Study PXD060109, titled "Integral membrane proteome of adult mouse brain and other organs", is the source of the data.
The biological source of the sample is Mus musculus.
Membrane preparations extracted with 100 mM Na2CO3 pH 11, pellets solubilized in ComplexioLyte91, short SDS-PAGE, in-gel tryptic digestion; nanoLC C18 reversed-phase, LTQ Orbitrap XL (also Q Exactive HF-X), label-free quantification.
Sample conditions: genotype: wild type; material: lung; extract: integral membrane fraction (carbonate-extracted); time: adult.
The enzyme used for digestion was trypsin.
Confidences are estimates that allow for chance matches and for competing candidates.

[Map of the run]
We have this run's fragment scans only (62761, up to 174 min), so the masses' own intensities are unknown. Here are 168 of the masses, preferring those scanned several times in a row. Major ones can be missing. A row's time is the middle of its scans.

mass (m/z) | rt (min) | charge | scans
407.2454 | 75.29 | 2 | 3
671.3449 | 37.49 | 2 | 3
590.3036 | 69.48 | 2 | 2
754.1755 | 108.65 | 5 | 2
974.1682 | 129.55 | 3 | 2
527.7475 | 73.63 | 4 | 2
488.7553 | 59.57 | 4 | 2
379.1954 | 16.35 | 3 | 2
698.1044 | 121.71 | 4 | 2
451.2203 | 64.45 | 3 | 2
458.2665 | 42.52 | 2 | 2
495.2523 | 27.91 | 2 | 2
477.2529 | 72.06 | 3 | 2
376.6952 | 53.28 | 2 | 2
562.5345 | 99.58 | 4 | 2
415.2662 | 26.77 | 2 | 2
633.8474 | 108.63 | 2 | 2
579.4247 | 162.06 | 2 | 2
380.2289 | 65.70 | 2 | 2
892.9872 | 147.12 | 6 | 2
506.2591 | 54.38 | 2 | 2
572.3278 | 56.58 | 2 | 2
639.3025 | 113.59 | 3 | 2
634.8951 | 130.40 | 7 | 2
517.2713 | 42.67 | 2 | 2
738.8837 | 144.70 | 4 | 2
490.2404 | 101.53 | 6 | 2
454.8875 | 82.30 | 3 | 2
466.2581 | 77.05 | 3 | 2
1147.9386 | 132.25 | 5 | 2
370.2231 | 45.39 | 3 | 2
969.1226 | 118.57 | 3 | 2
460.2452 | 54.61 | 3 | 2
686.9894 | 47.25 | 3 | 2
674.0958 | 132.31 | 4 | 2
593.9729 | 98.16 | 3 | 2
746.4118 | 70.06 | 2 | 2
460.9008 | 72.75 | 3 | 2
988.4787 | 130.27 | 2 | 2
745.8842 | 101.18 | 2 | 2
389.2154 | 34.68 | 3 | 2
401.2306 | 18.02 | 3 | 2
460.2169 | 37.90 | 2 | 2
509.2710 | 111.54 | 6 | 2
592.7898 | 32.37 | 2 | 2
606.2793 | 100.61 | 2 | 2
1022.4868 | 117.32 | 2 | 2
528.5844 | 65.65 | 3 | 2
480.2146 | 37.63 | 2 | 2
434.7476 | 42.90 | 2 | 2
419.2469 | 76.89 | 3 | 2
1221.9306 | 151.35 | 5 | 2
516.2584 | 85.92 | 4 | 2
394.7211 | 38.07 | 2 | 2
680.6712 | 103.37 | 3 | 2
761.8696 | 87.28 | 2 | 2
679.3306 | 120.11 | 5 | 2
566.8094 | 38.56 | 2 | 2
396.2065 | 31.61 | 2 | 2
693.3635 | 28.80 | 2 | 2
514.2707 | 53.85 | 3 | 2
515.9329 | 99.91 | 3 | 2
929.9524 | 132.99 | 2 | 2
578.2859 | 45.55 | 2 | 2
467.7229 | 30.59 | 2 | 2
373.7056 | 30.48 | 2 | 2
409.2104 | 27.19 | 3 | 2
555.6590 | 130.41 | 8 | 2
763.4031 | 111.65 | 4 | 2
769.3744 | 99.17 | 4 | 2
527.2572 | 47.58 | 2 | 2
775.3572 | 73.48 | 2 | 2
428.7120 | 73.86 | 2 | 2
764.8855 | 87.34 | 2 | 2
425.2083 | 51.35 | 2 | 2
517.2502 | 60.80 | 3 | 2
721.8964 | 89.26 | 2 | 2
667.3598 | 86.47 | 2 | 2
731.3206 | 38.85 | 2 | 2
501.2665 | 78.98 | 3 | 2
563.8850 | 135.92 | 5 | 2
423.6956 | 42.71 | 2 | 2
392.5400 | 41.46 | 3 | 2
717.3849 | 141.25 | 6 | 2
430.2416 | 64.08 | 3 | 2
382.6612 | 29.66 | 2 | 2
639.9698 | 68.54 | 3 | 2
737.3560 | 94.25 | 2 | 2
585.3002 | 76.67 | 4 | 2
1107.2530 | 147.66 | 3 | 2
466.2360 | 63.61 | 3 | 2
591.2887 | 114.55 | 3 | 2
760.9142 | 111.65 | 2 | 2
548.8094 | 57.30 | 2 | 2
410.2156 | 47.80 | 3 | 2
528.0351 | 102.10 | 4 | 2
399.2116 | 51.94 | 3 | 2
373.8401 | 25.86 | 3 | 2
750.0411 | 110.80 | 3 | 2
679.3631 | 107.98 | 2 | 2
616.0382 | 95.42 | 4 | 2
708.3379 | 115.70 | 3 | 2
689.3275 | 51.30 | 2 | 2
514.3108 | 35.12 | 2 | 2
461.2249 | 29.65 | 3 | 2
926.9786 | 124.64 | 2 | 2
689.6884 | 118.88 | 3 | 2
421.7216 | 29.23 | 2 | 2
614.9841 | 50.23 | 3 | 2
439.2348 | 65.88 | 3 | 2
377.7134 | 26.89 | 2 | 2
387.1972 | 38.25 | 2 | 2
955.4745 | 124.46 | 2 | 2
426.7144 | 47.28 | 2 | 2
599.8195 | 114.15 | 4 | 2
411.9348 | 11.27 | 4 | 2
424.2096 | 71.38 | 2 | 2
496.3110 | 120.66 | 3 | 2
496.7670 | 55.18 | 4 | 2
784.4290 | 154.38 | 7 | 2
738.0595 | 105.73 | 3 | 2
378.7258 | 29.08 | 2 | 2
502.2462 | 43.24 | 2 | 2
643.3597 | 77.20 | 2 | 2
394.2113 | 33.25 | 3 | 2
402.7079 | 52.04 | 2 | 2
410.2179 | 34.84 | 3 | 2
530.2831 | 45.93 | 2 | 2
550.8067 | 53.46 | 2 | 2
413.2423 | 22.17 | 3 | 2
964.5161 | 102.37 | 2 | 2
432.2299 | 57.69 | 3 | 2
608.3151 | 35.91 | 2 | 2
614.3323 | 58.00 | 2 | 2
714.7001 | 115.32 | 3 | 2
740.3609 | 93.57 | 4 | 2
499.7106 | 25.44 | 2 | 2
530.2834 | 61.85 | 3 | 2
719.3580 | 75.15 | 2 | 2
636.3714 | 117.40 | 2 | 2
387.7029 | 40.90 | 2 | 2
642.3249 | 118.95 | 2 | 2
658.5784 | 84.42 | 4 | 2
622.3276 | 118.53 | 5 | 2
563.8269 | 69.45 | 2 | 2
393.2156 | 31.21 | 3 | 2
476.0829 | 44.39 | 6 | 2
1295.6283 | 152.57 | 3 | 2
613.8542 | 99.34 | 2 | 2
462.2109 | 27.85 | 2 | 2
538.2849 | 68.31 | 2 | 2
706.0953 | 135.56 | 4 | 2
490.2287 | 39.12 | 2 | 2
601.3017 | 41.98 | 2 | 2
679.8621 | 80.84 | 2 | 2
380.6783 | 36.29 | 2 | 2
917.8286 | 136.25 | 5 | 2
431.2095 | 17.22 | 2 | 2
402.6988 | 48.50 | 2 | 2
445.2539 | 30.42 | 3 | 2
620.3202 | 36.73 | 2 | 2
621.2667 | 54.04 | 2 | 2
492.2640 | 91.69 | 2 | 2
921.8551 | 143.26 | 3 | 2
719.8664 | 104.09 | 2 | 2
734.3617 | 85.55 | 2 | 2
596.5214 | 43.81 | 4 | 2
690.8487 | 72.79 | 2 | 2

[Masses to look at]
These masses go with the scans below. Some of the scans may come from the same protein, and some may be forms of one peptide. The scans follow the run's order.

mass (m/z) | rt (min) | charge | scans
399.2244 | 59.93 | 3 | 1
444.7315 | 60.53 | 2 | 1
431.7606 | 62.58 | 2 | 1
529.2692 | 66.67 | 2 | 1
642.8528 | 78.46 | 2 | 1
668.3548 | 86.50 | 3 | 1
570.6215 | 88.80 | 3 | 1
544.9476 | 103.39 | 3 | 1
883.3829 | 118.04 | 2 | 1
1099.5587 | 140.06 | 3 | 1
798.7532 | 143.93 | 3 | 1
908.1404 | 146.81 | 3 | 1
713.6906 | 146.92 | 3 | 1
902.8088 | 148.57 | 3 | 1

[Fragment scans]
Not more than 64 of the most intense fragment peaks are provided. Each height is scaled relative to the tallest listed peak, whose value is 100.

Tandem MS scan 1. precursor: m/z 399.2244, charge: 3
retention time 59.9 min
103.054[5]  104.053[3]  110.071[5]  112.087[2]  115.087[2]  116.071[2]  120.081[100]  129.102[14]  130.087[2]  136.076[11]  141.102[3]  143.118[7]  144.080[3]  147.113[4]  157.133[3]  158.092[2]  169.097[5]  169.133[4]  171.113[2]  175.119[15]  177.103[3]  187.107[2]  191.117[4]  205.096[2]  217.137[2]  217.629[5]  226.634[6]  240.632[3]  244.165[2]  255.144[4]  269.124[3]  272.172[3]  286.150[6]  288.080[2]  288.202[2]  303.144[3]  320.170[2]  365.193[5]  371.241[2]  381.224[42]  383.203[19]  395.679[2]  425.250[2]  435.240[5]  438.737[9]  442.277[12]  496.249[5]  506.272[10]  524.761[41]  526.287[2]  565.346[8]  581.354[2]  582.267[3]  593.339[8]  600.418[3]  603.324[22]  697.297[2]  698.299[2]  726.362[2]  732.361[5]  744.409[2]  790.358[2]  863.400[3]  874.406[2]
Fragment matches: immonium R-NH3 (112.087); immonium Y (136.076); y1-NH3+ (158.092); y1+ (175.119); b4++ (240.632); y2-NH3+ (255.144); b2-NH3+ (269.124); y2+ (272.172); b2+ (286.150); b3-H2O+ (365.193); b3+ (383.203); y4+ (506.272); a5+ (565.346); b5+ (593.339); y5+ (603.324); b7-NH3+ (744.409)
Ranking: {"ERPPLPAYPR": 0.99}

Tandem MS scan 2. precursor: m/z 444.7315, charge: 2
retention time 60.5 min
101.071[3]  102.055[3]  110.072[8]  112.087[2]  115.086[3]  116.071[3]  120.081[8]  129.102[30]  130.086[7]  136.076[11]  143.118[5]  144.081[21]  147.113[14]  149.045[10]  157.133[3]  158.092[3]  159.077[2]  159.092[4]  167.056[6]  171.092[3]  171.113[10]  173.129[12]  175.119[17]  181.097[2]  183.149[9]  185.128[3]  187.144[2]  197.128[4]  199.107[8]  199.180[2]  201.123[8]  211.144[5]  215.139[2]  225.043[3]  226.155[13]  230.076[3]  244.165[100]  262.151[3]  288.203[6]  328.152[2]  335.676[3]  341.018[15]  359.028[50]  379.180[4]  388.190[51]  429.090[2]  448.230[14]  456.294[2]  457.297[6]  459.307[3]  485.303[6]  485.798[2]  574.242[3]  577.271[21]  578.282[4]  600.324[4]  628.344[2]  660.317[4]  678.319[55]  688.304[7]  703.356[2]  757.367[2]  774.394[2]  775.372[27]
Fragment matches: immonium E (102.055); immonium R-NH3 (112.087); y1-NH3+ (158.092); immonium W (159.092); y1+ (175.119); a2+ (183.149); b2+ (211.144); y2+ (262.151); internal PTE (328.152); y6++ (388.190); y3+ (448.230); y4+ (577.271); y5+ (678.319); y6-H2O+ (757.367); y6+ (775.372)
Ranking: {"LPTEWSR": 0.99}

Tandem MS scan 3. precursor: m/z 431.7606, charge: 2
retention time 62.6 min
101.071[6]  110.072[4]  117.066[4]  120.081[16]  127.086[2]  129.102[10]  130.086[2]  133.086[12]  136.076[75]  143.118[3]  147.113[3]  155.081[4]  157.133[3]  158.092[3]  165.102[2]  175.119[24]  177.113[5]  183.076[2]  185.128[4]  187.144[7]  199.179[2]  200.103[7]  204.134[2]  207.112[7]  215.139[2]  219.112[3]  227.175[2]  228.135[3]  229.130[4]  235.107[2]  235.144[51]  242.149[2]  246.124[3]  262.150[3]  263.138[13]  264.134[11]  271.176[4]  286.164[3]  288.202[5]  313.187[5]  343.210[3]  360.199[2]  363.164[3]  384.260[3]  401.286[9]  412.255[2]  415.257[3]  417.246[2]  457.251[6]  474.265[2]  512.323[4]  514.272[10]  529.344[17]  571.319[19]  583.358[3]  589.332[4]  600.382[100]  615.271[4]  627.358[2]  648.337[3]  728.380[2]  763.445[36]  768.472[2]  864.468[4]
Fragment matches: immonium Q (101.071); immonium Y (136.076); y1-NH3+ (158.092); y1+ (175.119); internal IL-CO (199.179); internal AQ (200.103); internal YA-CO (207.112); internal IL (227.175); internal YA (235.107); a2+ (235.144); internal QI (242.149); b2+ (263.138); y2-NH3+ (271.176); y2+ (288.202); internal AQI (313.187); internal YAQ (363.164); y3-NH3+ (384.260); y3+ (401.286); y4-NH3+ (512.323); y4+ (529.344); y5-NH3+ (583.358); y5+ (600.382); y6+ (763.445)
Ranking: {"VYAQILR": 0.99}
Likely also present: IAVQPGTLGPQGR (3+), giving b2+ (185.128); y3+ (360.199); b4+ (412.255); y4+ (457.251); y5+ (514.272); y6+ (627.358)

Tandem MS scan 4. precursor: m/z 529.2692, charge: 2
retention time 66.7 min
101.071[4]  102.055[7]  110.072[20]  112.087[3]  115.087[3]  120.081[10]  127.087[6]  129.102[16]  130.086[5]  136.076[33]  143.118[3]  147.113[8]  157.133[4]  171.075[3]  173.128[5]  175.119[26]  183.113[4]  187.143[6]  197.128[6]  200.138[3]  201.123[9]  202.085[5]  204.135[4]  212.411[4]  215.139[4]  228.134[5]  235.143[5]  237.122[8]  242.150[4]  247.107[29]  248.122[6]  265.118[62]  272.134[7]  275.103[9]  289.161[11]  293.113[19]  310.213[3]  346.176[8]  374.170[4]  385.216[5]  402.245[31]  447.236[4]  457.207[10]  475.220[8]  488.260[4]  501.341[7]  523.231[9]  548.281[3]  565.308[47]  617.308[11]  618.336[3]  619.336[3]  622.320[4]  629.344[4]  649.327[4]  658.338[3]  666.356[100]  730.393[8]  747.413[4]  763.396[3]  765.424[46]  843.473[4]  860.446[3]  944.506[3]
Fragment matches: a1+ (102.055); immonium R-NH3 (112.087); immonium Y (136.076); internal VT-CO (173.128); y1+ (175.119); internal VT-H2O (183.113); internal LN-CO (200.138); internal VT (201.123); internal LN (228.134); a2+ (265.118); y2-NH3+ (272.134); b2-H2O+ (275.103); y2+ (289.161); b2+ (293.113); b3-H2O+ (374.170); y3-NH3+ (385.216); y3+ (402.245); b4-H2O+ (475.220); y4-NH3+ (548.281); y4+ (565.308); y5-NH3+ (649.327); y5+ (666.356); y6-H2O+ (747.413); y6+ (765.424)
Ranking: {"EYVTYLNR": 0.99}

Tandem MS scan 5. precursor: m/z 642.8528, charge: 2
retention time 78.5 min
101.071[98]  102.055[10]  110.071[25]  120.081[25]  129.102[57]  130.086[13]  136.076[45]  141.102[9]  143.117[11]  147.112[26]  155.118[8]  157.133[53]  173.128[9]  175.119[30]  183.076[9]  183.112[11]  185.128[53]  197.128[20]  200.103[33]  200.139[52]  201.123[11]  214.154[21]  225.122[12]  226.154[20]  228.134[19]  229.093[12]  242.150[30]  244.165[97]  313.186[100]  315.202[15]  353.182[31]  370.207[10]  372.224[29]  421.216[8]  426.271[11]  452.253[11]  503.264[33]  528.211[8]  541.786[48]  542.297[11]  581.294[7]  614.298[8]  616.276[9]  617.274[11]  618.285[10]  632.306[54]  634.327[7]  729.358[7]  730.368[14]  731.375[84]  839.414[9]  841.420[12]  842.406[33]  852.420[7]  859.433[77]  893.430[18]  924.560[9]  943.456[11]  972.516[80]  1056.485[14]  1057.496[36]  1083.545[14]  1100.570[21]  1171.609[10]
Fragment matches: immonium Q (101.071); immonium E (102.055); y1-H2O+ (129.102); y1-NH3+ (130.086); y1+ (147.112); a2+ (157.133); b2+ (185.128); internal AQ (200.103); internal QV-CO (200.139); internal QL-CO (214.154); y2-H2O+ (226.154); internal QV (228.134); internal QL (242.150); y2+ (244.165); b3+ (313.186); y3+ (315.202); internal QLQ (370.207); y4+ (372.224); y8-H2O++ (421.216); b4+ (426.271); y5+ (503.264); y10-H2O++ (541.786); y6-H2O+ (614.298); y6+ (632.306); y7+ (731.375); y8-H2O+ (841.420); y8-NH3+ (842.406); y8+ (859.433); y9+ (972.516); y10-NH3+ (1083.545); y10+ (1100.570); y11+ (1171.609)
Ranking: {"LAQLQVEMGAPK": 0.99}

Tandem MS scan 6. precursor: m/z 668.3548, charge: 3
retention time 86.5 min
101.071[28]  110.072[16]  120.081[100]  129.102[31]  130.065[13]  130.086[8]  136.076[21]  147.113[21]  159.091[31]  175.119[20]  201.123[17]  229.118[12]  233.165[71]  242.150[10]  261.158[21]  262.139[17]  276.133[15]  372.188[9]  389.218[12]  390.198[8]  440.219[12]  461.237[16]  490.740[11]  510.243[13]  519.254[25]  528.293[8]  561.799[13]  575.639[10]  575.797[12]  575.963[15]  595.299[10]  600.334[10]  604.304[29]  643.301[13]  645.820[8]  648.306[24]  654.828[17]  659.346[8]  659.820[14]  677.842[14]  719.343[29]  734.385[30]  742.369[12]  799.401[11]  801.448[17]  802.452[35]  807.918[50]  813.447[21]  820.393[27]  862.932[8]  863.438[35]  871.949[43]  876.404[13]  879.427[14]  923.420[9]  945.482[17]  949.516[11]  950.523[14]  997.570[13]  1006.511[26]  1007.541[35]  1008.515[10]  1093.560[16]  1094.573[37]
Fragment matches: immonium Q (101.071); immonium F (120.081); y1-H2O+ (129.102); y1-NH3+ (130.086); y1+ (147.113); a2+ (233.165); b2+ (261.158); y2+ (262.139); b3-NH3+ (372.188); b3+ (389.218); y3+ (390.198); y4+ (461.237); b4-NH3+ (519.254); y11++ (677.842); y12++ (734.385); y13-NH3++ (799.401); y13++ (807.918); y14-NH3++ (863.438); y14++ (871.949); y15++ (945.482)
Ranking: {"LFQFLRPQQQQQAQDK": 0.99}

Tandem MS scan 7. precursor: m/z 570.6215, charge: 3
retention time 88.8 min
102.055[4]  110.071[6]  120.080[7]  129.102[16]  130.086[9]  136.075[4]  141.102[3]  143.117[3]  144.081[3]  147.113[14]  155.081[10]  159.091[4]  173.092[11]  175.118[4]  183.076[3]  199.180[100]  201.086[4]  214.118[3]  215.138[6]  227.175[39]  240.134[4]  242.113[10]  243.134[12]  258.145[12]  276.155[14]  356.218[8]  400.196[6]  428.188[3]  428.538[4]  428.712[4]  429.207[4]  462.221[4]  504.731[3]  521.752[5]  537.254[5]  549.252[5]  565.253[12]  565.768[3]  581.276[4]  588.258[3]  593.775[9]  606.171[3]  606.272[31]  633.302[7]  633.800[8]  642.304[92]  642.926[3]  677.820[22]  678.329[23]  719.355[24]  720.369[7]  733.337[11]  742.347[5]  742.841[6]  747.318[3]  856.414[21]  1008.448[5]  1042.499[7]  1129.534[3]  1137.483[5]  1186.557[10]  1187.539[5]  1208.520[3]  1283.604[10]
Fragment matches: immonium E (102.055); immonium H (110.071); y1-H2O+ (129.102); y1-NH3+ (130.086); y1+ (147.113); internal PG (155.081); immonium W (159.091); internal EA-CO (173.092); internal EA-H2O (183.076); a2+ (199.180); internal EA (201.086); internal LE-CO (215.138); b2+ (227.175); internal PGS (242.113); internal LE (243.134); y2-H2O+ (258.145); y2+ (276.155); b3+ (356.218); y8++ (428.712); y4+ (462.221); y9++ (521.752); y5+ (549.252); internal PGSWH (565.253); y6-H2O+ (588.258); y11++ (593.775); y6+ (606.272); y12-H2O++ (633.302); y12-NH3++ (633.800); y12++ (642.304); y13++ (677.820); y7+ (719.355); y14-H2O++ (733.337); y14++ (742.347); y14++ iso1 (742.841); y8+ (856.414); y9+ (1042.499); y10+ (1129.534); y11+ (1186.557); y12+ (1283.604)
Ranking: {"LLEAPGSWHLGSGEEK": 0.99}

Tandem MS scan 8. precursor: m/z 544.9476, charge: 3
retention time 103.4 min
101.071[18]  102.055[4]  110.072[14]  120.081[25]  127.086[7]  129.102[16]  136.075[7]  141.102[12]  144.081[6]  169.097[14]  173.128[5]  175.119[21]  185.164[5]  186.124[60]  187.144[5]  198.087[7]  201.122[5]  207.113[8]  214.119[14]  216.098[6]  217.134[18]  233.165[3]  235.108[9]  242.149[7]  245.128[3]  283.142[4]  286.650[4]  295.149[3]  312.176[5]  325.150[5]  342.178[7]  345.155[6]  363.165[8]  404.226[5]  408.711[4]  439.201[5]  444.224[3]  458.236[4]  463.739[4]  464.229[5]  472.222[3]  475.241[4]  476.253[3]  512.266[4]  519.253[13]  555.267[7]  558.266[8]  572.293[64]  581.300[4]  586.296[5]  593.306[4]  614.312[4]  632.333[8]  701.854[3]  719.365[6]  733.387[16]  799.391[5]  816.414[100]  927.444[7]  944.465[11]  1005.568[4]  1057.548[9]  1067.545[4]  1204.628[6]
Fragment matches: immonium Q (101.071); immonium H (110.072); immonium F (120.081); immonium Y (136.075); y1+ (175.119); a2+ (186.124); internal QS-H2O (198.087); internal SF-CO (207.113); b2+ (214.119); internal QS (216.098); internal PF-CO (217.134); internal SF (235.108); internal LQ (242.149); internal PF (245.128); y4++ (286.650); y2-NH3+ (295.149); y2+ (312.176); b3-NH3+ (325.150); b3+ (342.178); internal QSF-H2O (345.155); internal QSF (363.165); y6++ (408.711); y7-NH3++ (464.229); y3+ (475.241); internal QSFL (476.253); y4-NH3+ (555.267); b5-H2O+ (558.266); y4+ (572.293); y11-NH3++ (701.854); y5+ (719.365); y6-NH3+ (799.391); y6+ (816.414); y7-NH3+ (927.444); y7+ (944.465); y8+ (1057.548); y9+ (1204.628)
Ranking: {"NVQSFLQPFPYHR": 0.99}

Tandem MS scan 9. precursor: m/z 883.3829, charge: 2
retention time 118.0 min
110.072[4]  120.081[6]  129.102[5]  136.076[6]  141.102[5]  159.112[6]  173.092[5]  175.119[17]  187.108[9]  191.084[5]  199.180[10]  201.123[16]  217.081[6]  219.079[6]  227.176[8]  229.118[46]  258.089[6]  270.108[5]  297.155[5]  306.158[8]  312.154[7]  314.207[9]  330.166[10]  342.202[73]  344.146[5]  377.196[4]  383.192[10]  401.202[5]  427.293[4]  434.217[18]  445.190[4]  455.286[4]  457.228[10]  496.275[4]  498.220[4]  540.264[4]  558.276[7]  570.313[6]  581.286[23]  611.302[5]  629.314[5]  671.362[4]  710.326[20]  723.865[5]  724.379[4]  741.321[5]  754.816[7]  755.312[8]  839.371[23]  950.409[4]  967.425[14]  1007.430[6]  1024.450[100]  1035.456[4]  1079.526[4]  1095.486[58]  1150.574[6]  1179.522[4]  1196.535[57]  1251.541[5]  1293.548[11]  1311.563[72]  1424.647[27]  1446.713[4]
Fragment matches: immonium F (120.081); y1-H2O+ (129.102); a2+ (159.112); b2+ (187.108); y6+ (741.321); y12++ (754.816); y12++ iso1 (755.312); b9-H2O+ (1007.430); y8+ (1035.456); y10+ (1251.541)
Ranking: {"SVAPC[Carbamidomethyl]TDFFSFAC[Carbamidomethyl]EK": 0.90}

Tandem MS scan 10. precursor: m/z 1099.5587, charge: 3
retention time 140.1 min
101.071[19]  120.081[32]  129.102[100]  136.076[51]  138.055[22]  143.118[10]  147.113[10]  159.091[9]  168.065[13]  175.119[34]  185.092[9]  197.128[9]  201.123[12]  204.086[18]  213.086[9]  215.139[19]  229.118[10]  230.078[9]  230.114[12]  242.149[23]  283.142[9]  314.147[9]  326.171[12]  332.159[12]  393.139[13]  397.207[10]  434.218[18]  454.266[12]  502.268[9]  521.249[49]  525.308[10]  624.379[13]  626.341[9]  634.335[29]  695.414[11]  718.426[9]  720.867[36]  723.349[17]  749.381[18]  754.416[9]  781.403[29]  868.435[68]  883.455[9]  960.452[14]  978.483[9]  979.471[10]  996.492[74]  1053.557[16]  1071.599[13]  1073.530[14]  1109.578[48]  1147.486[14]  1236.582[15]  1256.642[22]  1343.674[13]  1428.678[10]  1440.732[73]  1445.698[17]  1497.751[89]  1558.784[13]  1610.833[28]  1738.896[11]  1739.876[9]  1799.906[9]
Fragment matches: immonium Q (101.071); immonium F (120.081); immonium Y (136.076); a2+ (143.118); y1+ (175.119); internal PS (185.092); internal LS (201.123); internal PD (213.086); internal DI (229.118); internal ND (230.078); internal TQ (230.114); internal IQ (242.149); internal PDI (326.171); internal PSF (332.159); internal YND (393.139); internal PDIA (397.207); y3+ (434.218); internal KPDI (454.266); y4+ (521.249); b6+ (624.379); y5+ (634.335); b7+ (695.414); y12++ (720.867); b13++ (723.349); y13++ (749.381); y6+ (781.403); y7+ (868.435); y8-H2O+ (978.483); y8-NH3+ (979.471); y8+ (996.492); b10+ (1053.557); y9+ (1109.578); y10+ (1256.642); y11+ (1343.674); b13-NH3+ (1428.678); y12+ (1440.732); b13+ (1445.698); y13+ (1497.751); b14+ (1558.784); y14+ (1610.833); y15+ (1738.896); b16+ (1799.906)
Ranking: {"AVKPDIATQEYNDIQLGPSFLQSFLSC[Carbamidomethyl]VR": 0.99}

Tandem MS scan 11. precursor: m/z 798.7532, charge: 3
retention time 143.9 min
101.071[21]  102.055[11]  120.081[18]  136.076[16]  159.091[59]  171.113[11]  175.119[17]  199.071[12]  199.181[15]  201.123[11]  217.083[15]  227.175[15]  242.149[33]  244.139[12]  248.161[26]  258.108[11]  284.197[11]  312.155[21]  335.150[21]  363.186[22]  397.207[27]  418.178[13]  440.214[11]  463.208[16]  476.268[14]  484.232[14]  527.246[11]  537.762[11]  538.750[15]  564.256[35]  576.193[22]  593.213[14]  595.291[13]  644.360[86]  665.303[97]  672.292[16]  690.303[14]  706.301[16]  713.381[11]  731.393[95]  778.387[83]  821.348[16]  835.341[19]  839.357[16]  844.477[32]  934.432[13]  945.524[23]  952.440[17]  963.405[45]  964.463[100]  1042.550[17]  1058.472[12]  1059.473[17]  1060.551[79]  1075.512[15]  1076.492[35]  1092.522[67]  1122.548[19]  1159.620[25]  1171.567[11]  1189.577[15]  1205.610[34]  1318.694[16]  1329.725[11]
Fragment matches: immonium Q (101.071); a1+ (102.055); immonium Y (136.076); b2-H2O+ (199.071); b2+ (217.083); y2+ (248.161); internal ILG (284.197); b3-H2O+ (312.155); y3+ (363.186); internal PALD (397.207); b4-H2O+ (440.214); y4+ (476.268); b5-H2O+ (527.246); y6+ (644.360); b6-H2O+ (690.303); y7-H2O+ (713.381); y7+ (731.393); b7-H2O+ (821.348); b7+ (839.357); y8+ (844.477); b8-H2O+ (934.432); y9+ (945.524); b8+ (952.440); y10+ (1060.551); b10+ (1122.548); y11+ (1159.620); y13+ (1329.725)
Ranking: {"ESIQSYMILGLVDTLSPALDTK": 0.99}

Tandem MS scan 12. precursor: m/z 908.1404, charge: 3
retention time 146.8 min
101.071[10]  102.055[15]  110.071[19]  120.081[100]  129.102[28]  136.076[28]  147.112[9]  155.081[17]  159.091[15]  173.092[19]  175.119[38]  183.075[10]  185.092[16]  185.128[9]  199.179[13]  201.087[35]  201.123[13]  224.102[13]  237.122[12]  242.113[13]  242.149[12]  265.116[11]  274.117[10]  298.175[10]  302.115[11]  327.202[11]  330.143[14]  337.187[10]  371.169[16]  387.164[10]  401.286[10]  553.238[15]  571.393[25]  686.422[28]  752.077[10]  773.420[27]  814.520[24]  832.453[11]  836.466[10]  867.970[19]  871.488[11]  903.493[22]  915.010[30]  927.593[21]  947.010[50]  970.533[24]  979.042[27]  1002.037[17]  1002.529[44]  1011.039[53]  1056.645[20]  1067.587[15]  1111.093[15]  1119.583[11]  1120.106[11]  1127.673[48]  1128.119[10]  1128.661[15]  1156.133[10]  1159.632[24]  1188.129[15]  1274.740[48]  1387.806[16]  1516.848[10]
Fragment matches: immonium Q (101.071); a1+ (102.055); immonium F (120.081); internal GP (155.081); a2+ (173.092); y1+ (175.119); b2-H2O+ (183.075); internal PS (185.092); b2+ (201.087); internal SI (201.123); internal GPS-H2O (224.102); internal GPS (242.113); internal IQ (242.149); internal PSI (298.175); b3-H2O+ (330.143); b4-H2O+ (387.164); y3+ (401.286); y5+ (571.393); y6+ (686.422); y7+ (814.520); y14++ (832.453); y15++ (867.970); y16-CH4SO++ (871.488); y16++ (903.493); y17-CH4SO++ (915.010); y8+ (927.593); y17++ (947.010); y18-CH4SO++ (979.042); y18-H2O++ (1002.037); y18-NH3++ (1002.529); y18++ (1011.039); y9+ (1056.645); y19++ (1067.587); y20++ (1111.093); y10+ (1127.673); y22-CH4SO++ (1156.133); y21++ (1159.632); y22++ (1188.129); y11+ (1274.740); y12+ (1387.806); y13+ (1516.848)
Ranking: {"EAFGPSIQSAAM[Oxidation]ELFAEIKDAVIIR": 0.99}

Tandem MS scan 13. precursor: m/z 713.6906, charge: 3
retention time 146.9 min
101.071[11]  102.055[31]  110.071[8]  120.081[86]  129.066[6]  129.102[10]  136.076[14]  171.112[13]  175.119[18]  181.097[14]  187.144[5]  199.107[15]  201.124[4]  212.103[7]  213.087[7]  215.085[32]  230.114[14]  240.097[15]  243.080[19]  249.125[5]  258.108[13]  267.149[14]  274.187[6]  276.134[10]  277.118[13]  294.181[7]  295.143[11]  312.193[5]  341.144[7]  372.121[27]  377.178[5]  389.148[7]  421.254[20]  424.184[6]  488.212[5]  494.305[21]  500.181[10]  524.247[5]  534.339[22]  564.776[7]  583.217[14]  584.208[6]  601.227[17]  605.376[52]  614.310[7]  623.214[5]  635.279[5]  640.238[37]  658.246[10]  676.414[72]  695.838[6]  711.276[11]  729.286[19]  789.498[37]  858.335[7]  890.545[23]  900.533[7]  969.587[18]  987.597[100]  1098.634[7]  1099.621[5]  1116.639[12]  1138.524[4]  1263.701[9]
Fragment matches: immonium Q (101.071); immonium E (102.055); immonium F (120.081); internal GA (129.066); internal PT-CO (171.112); y1+ (175.119); internal PT-H2O (181.097); internal PT (199.107); internal QT-H2O (212.103); a2+ (215.085); internal QT (230.114); internal EQ-H2O (240.097); b2+ (243.080); internal FE-CO (249.125); internal EQ (258.108); internal FF-CO (267.149); y2+ (274.187); internal GAF (276.134); internal FE (277.118); internal PTL-H2O (294.181); internal FF (295.143); internal PTL (312.193); b3+ (372.121); internal TGAF (377.178); y3+ (421.254); internal FFE (424.184); y9++ (494.305); b4+ (500.181); y4+ (534.339); b5-H2O+ (583.217); b5+ (601.227); y5+ (605.376); b6-H2O+ (640.238); b6+ (658.246); y6+ (676.414); b7-H2O+ (711.276); b7+ (729.286); y7+ (789.498); y8+ (890.545); y9-H2O+ (969.587); y9+ (987.597); y10-H2O+ (1098.634); y10-NH3+ (1099.621); y10+ (1116.639); y11+ (1263.701)
Ranking: {"C[Pyro-carbamidomethyl]VEQTGAFFEPTLAALFVR": 0.75}

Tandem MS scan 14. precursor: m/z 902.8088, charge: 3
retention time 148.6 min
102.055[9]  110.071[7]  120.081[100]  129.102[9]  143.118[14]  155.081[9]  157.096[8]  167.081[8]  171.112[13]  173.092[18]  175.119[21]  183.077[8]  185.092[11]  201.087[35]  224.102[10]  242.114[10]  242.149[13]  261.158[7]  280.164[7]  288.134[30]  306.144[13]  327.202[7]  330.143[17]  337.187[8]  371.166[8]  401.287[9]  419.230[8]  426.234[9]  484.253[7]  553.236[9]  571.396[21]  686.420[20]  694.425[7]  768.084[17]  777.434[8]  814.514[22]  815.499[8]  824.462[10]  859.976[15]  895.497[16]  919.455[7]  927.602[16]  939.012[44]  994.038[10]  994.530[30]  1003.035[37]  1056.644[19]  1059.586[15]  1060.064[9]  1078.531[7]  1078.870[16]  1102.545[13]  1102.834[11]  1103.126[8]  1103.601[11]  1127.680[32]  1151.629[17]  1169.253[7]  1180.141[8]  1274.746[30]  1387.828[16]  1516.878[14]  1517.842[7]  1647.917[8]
Against scan 12, the neutral mass is about 15.99 Da lighter. The peaks in common include scan 12's y6+, y7+, y8+, y9+, y10+, y11+, y12+ and y13+. Shifted by that mass, divided by the ion's charge: that scan's y14++ to 824.462, y15++ to 859.976, y16++ to 895.497, y17++ to 939.012, y18++ to 1003.035.
Fragment matches: a1+ (102.055); immonium F (120.081); internal AV-CO (143.118); internal GP (155.081); internal PS-CO (157.096); internal PS-H2O (167.081); internal AV (171.112); a2+ (173.092); y1+ (175.119); b2-H2O+ (183.077); internal PS (185.092); b2+ (201.087); internal GPS-H2O (224.102); internal GPS (242.114); internal IQ (242.149); internal LF (261.158); b3-H2O+ (330.143); y3+ (401.287); internal PSIQ (426.234); y5+ (571.396); y6+ (686.420); y12++ (694.425); y7+ (814.514); y14++ (824.462); y15++ (859.976); y16++ (895.497); y8+ (927.602); y17++ (939.012); y18-H2O++ (994.038); y18-NH3++ (994.530); y18++ (1003.035); y9+ (1056.644); y19++ (1059.586); y10+ (1127.680); y21++ (1151.629); y22++ (1180.141); y11+ (1274.746); y12+ (1387.828); y13+ (1516.878); y14+ (1647.917)
Ranking: {"EAFGPSIQSAAMELFAEIKDAVIIR": 0.99}

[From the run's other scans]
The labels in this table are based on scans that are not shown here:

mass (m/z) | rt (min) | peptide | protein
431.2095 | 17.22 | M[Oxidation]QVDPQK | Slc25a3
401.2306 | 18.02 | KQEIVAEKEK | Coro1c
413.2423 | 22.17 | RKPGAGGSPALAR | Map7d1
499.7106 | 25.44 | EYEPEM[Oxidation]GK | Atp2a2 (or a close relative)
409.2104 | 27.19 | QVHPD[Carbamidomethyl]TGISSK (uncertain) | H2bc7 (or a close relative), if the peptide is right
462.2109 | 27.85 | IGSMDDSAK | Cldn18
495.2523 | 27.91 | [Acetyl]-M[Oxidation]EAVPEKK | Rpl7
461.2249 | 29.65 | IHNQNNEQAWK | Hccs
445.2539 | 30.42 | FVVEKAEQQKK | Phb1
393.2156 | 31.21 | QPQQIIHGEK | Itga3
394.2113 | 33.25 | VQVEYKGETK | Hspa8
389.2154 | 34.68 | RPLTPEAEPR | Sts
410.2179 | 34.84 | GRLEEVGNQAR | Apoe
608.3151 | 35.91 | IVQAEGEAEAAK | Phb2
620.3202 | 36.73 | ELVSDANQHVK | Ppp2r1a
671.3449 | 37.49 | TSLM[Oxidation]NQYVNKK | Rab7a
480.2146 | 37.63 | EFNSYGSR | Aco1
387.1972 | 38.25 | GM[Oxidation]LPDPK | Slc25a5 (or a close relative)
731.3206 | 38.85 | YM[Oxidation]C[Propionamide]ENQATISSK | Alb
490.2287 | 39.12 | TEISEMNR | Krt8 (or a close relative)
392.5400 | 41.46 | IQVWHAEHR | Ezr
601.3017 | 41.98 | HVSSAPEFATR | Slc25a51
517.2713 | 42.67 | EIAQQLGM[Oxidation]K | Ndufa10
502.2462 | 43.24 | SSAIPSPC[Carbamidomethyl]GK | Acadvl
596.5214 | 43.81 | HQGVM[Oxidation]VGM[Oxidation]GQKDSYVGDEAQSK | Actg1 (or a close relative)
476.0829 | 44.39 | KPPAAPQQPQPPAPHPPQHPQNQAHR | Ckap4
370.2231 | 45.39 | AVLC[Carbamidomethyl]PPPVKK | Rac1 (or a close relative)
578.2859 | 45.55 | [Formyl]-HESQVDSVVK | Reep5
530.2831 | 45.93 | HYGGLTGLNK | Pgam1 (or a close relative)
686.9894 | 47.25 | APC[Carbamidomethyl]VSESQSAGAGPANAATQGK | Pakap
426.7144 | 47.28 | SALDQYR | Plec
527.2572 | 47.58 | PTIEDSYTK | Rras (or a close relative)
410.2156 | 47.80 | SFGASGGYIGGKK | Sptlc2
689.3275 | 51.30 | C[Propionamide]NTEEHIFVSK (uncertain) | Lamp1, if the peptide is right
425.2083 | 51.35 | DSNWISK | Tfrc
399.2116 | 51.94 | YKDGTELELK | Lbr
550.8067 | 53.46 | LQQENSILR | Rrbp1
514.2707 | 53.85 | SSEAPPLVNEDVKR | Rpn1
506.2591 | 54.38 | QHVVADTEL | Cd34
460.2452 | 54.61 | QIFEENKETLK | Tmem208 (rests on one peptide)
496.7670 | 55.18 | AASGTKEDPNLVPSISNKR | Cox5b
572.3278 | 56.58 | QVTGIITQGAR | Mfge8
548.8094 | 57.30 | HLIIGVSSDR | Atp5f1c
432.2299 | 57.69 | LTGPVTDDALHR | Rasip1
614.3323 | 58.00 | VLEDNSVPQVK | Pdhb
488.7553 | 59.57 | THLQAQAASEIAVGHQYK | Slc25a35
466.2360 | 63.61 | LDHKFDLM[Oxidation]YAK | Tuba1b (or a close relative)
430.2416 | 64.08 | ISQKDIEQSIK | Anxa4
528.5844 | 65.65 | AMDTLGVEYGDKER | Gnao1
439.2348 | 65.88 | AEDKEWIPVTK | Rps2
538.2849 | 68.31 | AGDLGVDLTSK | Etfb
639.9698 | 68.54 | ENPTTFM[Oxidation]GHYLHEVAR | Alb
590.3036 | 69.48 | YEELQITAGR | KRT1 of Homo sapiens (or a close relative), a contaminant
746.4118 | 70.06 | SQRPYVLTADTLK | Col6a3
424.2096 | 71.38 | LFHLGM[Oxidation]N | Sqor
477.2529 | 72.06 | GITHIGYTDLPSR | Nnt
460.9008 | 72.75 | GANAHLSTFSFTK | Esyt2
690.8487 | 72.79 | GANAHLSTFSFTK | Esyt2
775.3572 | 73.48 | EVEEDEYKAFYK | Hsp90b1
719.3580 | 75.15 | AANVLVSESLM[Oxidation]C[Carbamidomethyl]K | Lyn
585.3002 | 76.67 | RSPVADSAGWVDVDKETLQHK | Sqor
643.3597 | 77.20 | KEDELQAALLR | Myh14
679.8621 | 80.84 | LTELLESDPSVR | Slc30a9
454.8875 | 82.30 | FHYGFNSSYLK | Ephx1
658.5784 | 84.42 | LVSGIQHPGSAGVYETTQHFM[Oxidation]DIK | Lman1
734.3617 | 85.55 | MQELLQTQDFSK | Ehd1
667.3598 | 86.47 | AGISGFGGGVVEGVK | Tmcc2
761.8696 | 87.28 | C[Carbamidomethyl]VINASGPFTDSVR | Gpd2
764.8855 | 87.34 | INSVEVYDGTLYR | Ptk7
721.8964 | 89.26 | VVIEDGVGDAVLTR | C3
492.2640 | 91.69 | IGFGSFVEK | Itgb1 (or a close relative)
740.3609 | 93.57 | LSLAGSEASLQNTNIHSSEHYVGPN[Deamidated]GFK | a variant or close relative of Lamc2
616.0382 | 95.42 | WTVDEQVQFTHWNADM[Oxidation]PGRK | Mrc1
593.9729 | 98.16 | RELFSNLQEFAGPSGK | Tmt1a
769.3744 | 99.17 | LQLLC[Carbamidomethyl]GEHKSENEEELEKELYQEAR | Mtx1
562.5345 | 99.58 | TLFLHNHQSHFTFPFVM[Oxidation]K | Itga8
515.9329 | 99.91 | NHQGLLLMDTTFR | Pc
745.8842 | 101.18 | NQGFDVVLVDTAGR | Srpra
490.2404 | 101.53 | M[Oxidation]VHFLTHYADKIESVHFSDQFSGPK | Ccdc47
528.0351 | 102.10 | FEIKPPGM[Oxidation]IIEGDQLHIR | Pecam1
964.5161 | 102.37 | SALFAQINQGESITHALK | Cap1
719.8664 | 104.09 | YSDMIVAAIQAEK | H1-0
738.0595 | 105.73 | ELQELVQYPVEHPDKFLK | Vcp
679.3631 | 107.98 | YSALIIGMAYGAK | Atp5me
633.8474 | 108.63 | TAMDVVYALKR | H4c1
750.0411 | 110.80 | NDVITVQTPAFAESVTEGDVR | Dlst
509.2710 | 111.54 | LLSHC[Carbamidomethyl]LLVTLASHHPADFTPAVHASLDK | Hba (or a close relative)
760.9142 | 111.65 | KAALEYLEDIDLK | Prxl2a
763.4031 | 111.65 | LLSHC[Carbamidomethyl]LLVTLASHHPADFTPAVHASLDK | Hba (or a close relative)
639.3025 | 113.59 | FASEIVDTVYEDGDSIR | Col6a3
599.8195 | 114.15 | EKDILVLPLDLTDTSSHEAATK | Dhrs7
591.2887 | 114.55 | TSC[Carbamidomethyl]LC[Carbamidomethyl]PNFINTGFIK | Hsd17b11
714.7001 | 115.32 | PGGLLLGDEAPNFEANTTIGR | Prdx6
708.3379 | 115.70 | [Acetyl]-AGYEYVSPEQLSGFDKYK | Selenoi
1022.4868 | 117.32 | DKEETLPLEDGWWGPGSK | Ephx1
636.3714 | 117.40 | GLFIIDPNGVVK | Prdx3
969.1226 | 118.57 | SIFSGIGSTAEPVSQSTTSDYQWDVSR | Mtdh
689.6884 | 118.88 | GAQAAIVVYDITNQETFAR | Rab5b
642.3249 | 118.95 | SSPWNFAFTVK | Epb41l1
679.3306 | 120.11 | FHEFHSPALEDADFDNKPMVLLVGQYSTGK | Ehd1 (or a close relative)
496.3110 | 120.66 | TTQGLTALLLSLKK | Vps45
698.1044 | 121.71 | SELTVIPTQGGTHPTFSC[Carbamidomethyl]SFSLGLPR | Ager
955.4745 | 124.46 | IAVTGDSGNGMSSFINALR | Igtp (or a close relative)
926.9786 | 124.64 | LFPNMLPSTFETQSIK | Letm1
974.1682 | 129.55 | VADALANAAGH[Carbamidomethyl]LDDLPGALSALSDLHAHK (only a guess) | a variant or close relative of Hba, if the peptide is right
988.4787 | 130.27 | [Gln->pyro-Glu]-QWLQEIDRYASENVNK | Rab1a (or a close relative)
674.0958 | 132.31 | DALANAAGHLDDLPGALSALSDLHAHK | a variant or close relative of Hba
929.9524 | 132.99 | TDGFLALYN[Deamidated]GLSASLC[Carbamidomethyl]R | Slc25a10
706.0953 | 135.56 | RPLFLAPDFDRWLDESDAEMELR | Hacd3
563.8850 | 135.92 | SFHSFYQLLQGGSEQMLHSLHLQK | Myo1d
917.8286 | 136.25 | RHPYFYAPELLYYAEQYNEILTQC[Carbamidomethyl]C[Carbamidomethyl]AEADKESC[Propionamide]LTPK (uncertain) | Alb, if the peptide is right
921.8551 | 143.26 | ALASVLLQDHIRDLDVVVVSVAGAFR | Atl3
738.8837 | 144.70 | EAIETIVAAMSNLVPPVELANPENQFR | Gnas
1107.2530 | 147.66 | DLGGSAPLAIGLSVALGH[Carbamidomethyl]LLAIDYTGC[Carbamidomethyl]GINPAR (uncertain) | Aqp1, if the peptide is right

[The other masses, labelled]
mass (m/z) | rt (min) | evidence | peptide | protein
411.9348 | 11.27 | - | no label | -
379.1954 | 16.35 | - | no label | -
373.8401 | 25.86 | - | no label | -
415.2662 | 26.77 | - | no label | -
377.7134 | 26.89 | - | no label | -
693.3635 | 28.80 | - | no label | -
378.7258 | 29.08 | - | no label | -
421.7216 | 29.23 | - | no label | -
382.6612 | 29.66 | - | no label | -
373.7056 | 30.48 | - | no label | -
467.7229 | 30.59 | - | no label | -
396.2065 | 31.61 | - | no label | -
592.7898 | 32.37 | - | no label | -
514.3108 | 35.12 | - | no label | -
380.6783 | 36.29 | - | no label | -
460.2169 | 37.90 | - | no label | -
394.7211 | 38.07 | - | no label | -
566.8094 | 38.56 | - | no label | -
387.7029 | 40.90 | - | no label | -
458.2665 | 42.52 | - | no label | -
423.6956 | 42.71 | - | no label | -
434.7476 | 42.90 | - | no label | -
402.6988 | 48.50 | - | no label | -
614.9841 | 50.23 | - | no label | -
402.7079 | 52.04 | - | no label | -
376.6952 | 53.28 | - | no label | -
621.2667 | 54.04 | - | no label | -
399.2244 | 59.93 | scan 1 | ERPPLPAYPR | Kel
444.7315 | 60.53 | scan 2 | LPTEWSR | Kel
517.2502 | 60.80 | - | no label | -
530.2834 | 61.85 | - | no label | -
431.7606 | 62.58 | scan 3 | VYAQILR | Kel
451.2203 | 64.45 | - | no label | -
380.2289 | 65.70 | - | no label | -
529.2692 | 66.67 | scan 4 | EYVTYLNR | Kel
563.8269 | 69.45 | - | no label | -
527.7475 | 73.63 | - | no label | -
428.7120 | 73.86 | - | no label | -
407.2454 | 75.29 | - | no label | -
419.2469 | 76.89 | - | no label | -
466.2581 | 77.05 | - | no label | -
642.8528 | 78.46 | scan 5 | LAQLQVEMGAPK | Kel
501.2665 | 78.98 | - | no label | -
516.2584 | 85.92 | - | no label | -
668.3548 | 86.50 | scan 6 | LFQFLRPQQQQQAQDK | Kel
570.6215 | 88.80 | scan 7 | LLEAPGSWHLGSGEEK | Kel
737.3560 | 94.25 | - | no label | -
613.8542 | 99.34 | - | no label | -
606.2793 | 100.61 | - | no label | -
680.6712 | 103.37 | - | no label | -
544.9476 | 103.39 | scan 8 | NVQSFLQPFPYHR | Kel
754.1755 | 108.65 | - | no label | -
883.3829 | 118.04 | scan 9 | SVAPC[Carbamidomethyl]TDFFSFAC[Carbamidomethyl]EK | Kel
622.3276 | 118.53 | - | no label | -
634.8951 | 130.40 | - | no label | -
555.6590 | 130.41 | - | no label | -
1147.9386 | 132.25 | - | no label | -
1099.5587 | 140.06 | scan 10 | AVKPDIATQEYNDIQLGPSFLQSFLSC[Carbamidomethyl]VR | Kel
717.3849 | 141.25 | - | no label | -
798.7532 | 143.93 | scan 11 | ESIQSYMILGLVDTLSPALDTK | Kel
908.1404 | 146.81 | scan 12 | EAFGPSIQSAAM[Oxidation]ELFAEIKDAVIIR | Kel
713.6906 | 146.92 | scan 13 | C[Pyro-carbamidomethyl]VEQTGAFFEPTLAALFVR (uncertain) | Kel, if the peptide is right
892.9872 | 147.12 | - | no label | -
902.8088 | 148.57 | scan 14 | EAFGPSIQSAAMELFAEIKDAVIIR | Kel
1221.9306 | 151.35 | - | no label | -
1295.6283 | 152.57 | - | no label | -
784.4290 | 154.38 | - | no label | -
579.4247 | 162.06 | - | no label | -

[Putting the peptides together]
- Scans 1, 2, 3, 4, 5, 6, 7, 8, 9, 10, 11, 12 and 14: 12 peptides of Kell blood group glycoprotein homolog (Kel, Q9EQF2). These scans cover residues 15-21, 77-91, 113-128, 223-237, 263-278, 340-361, 378-387, 410-434, 453-464, 466-494 and 500-512 of its 713 residues. Scan 13 may belong here too.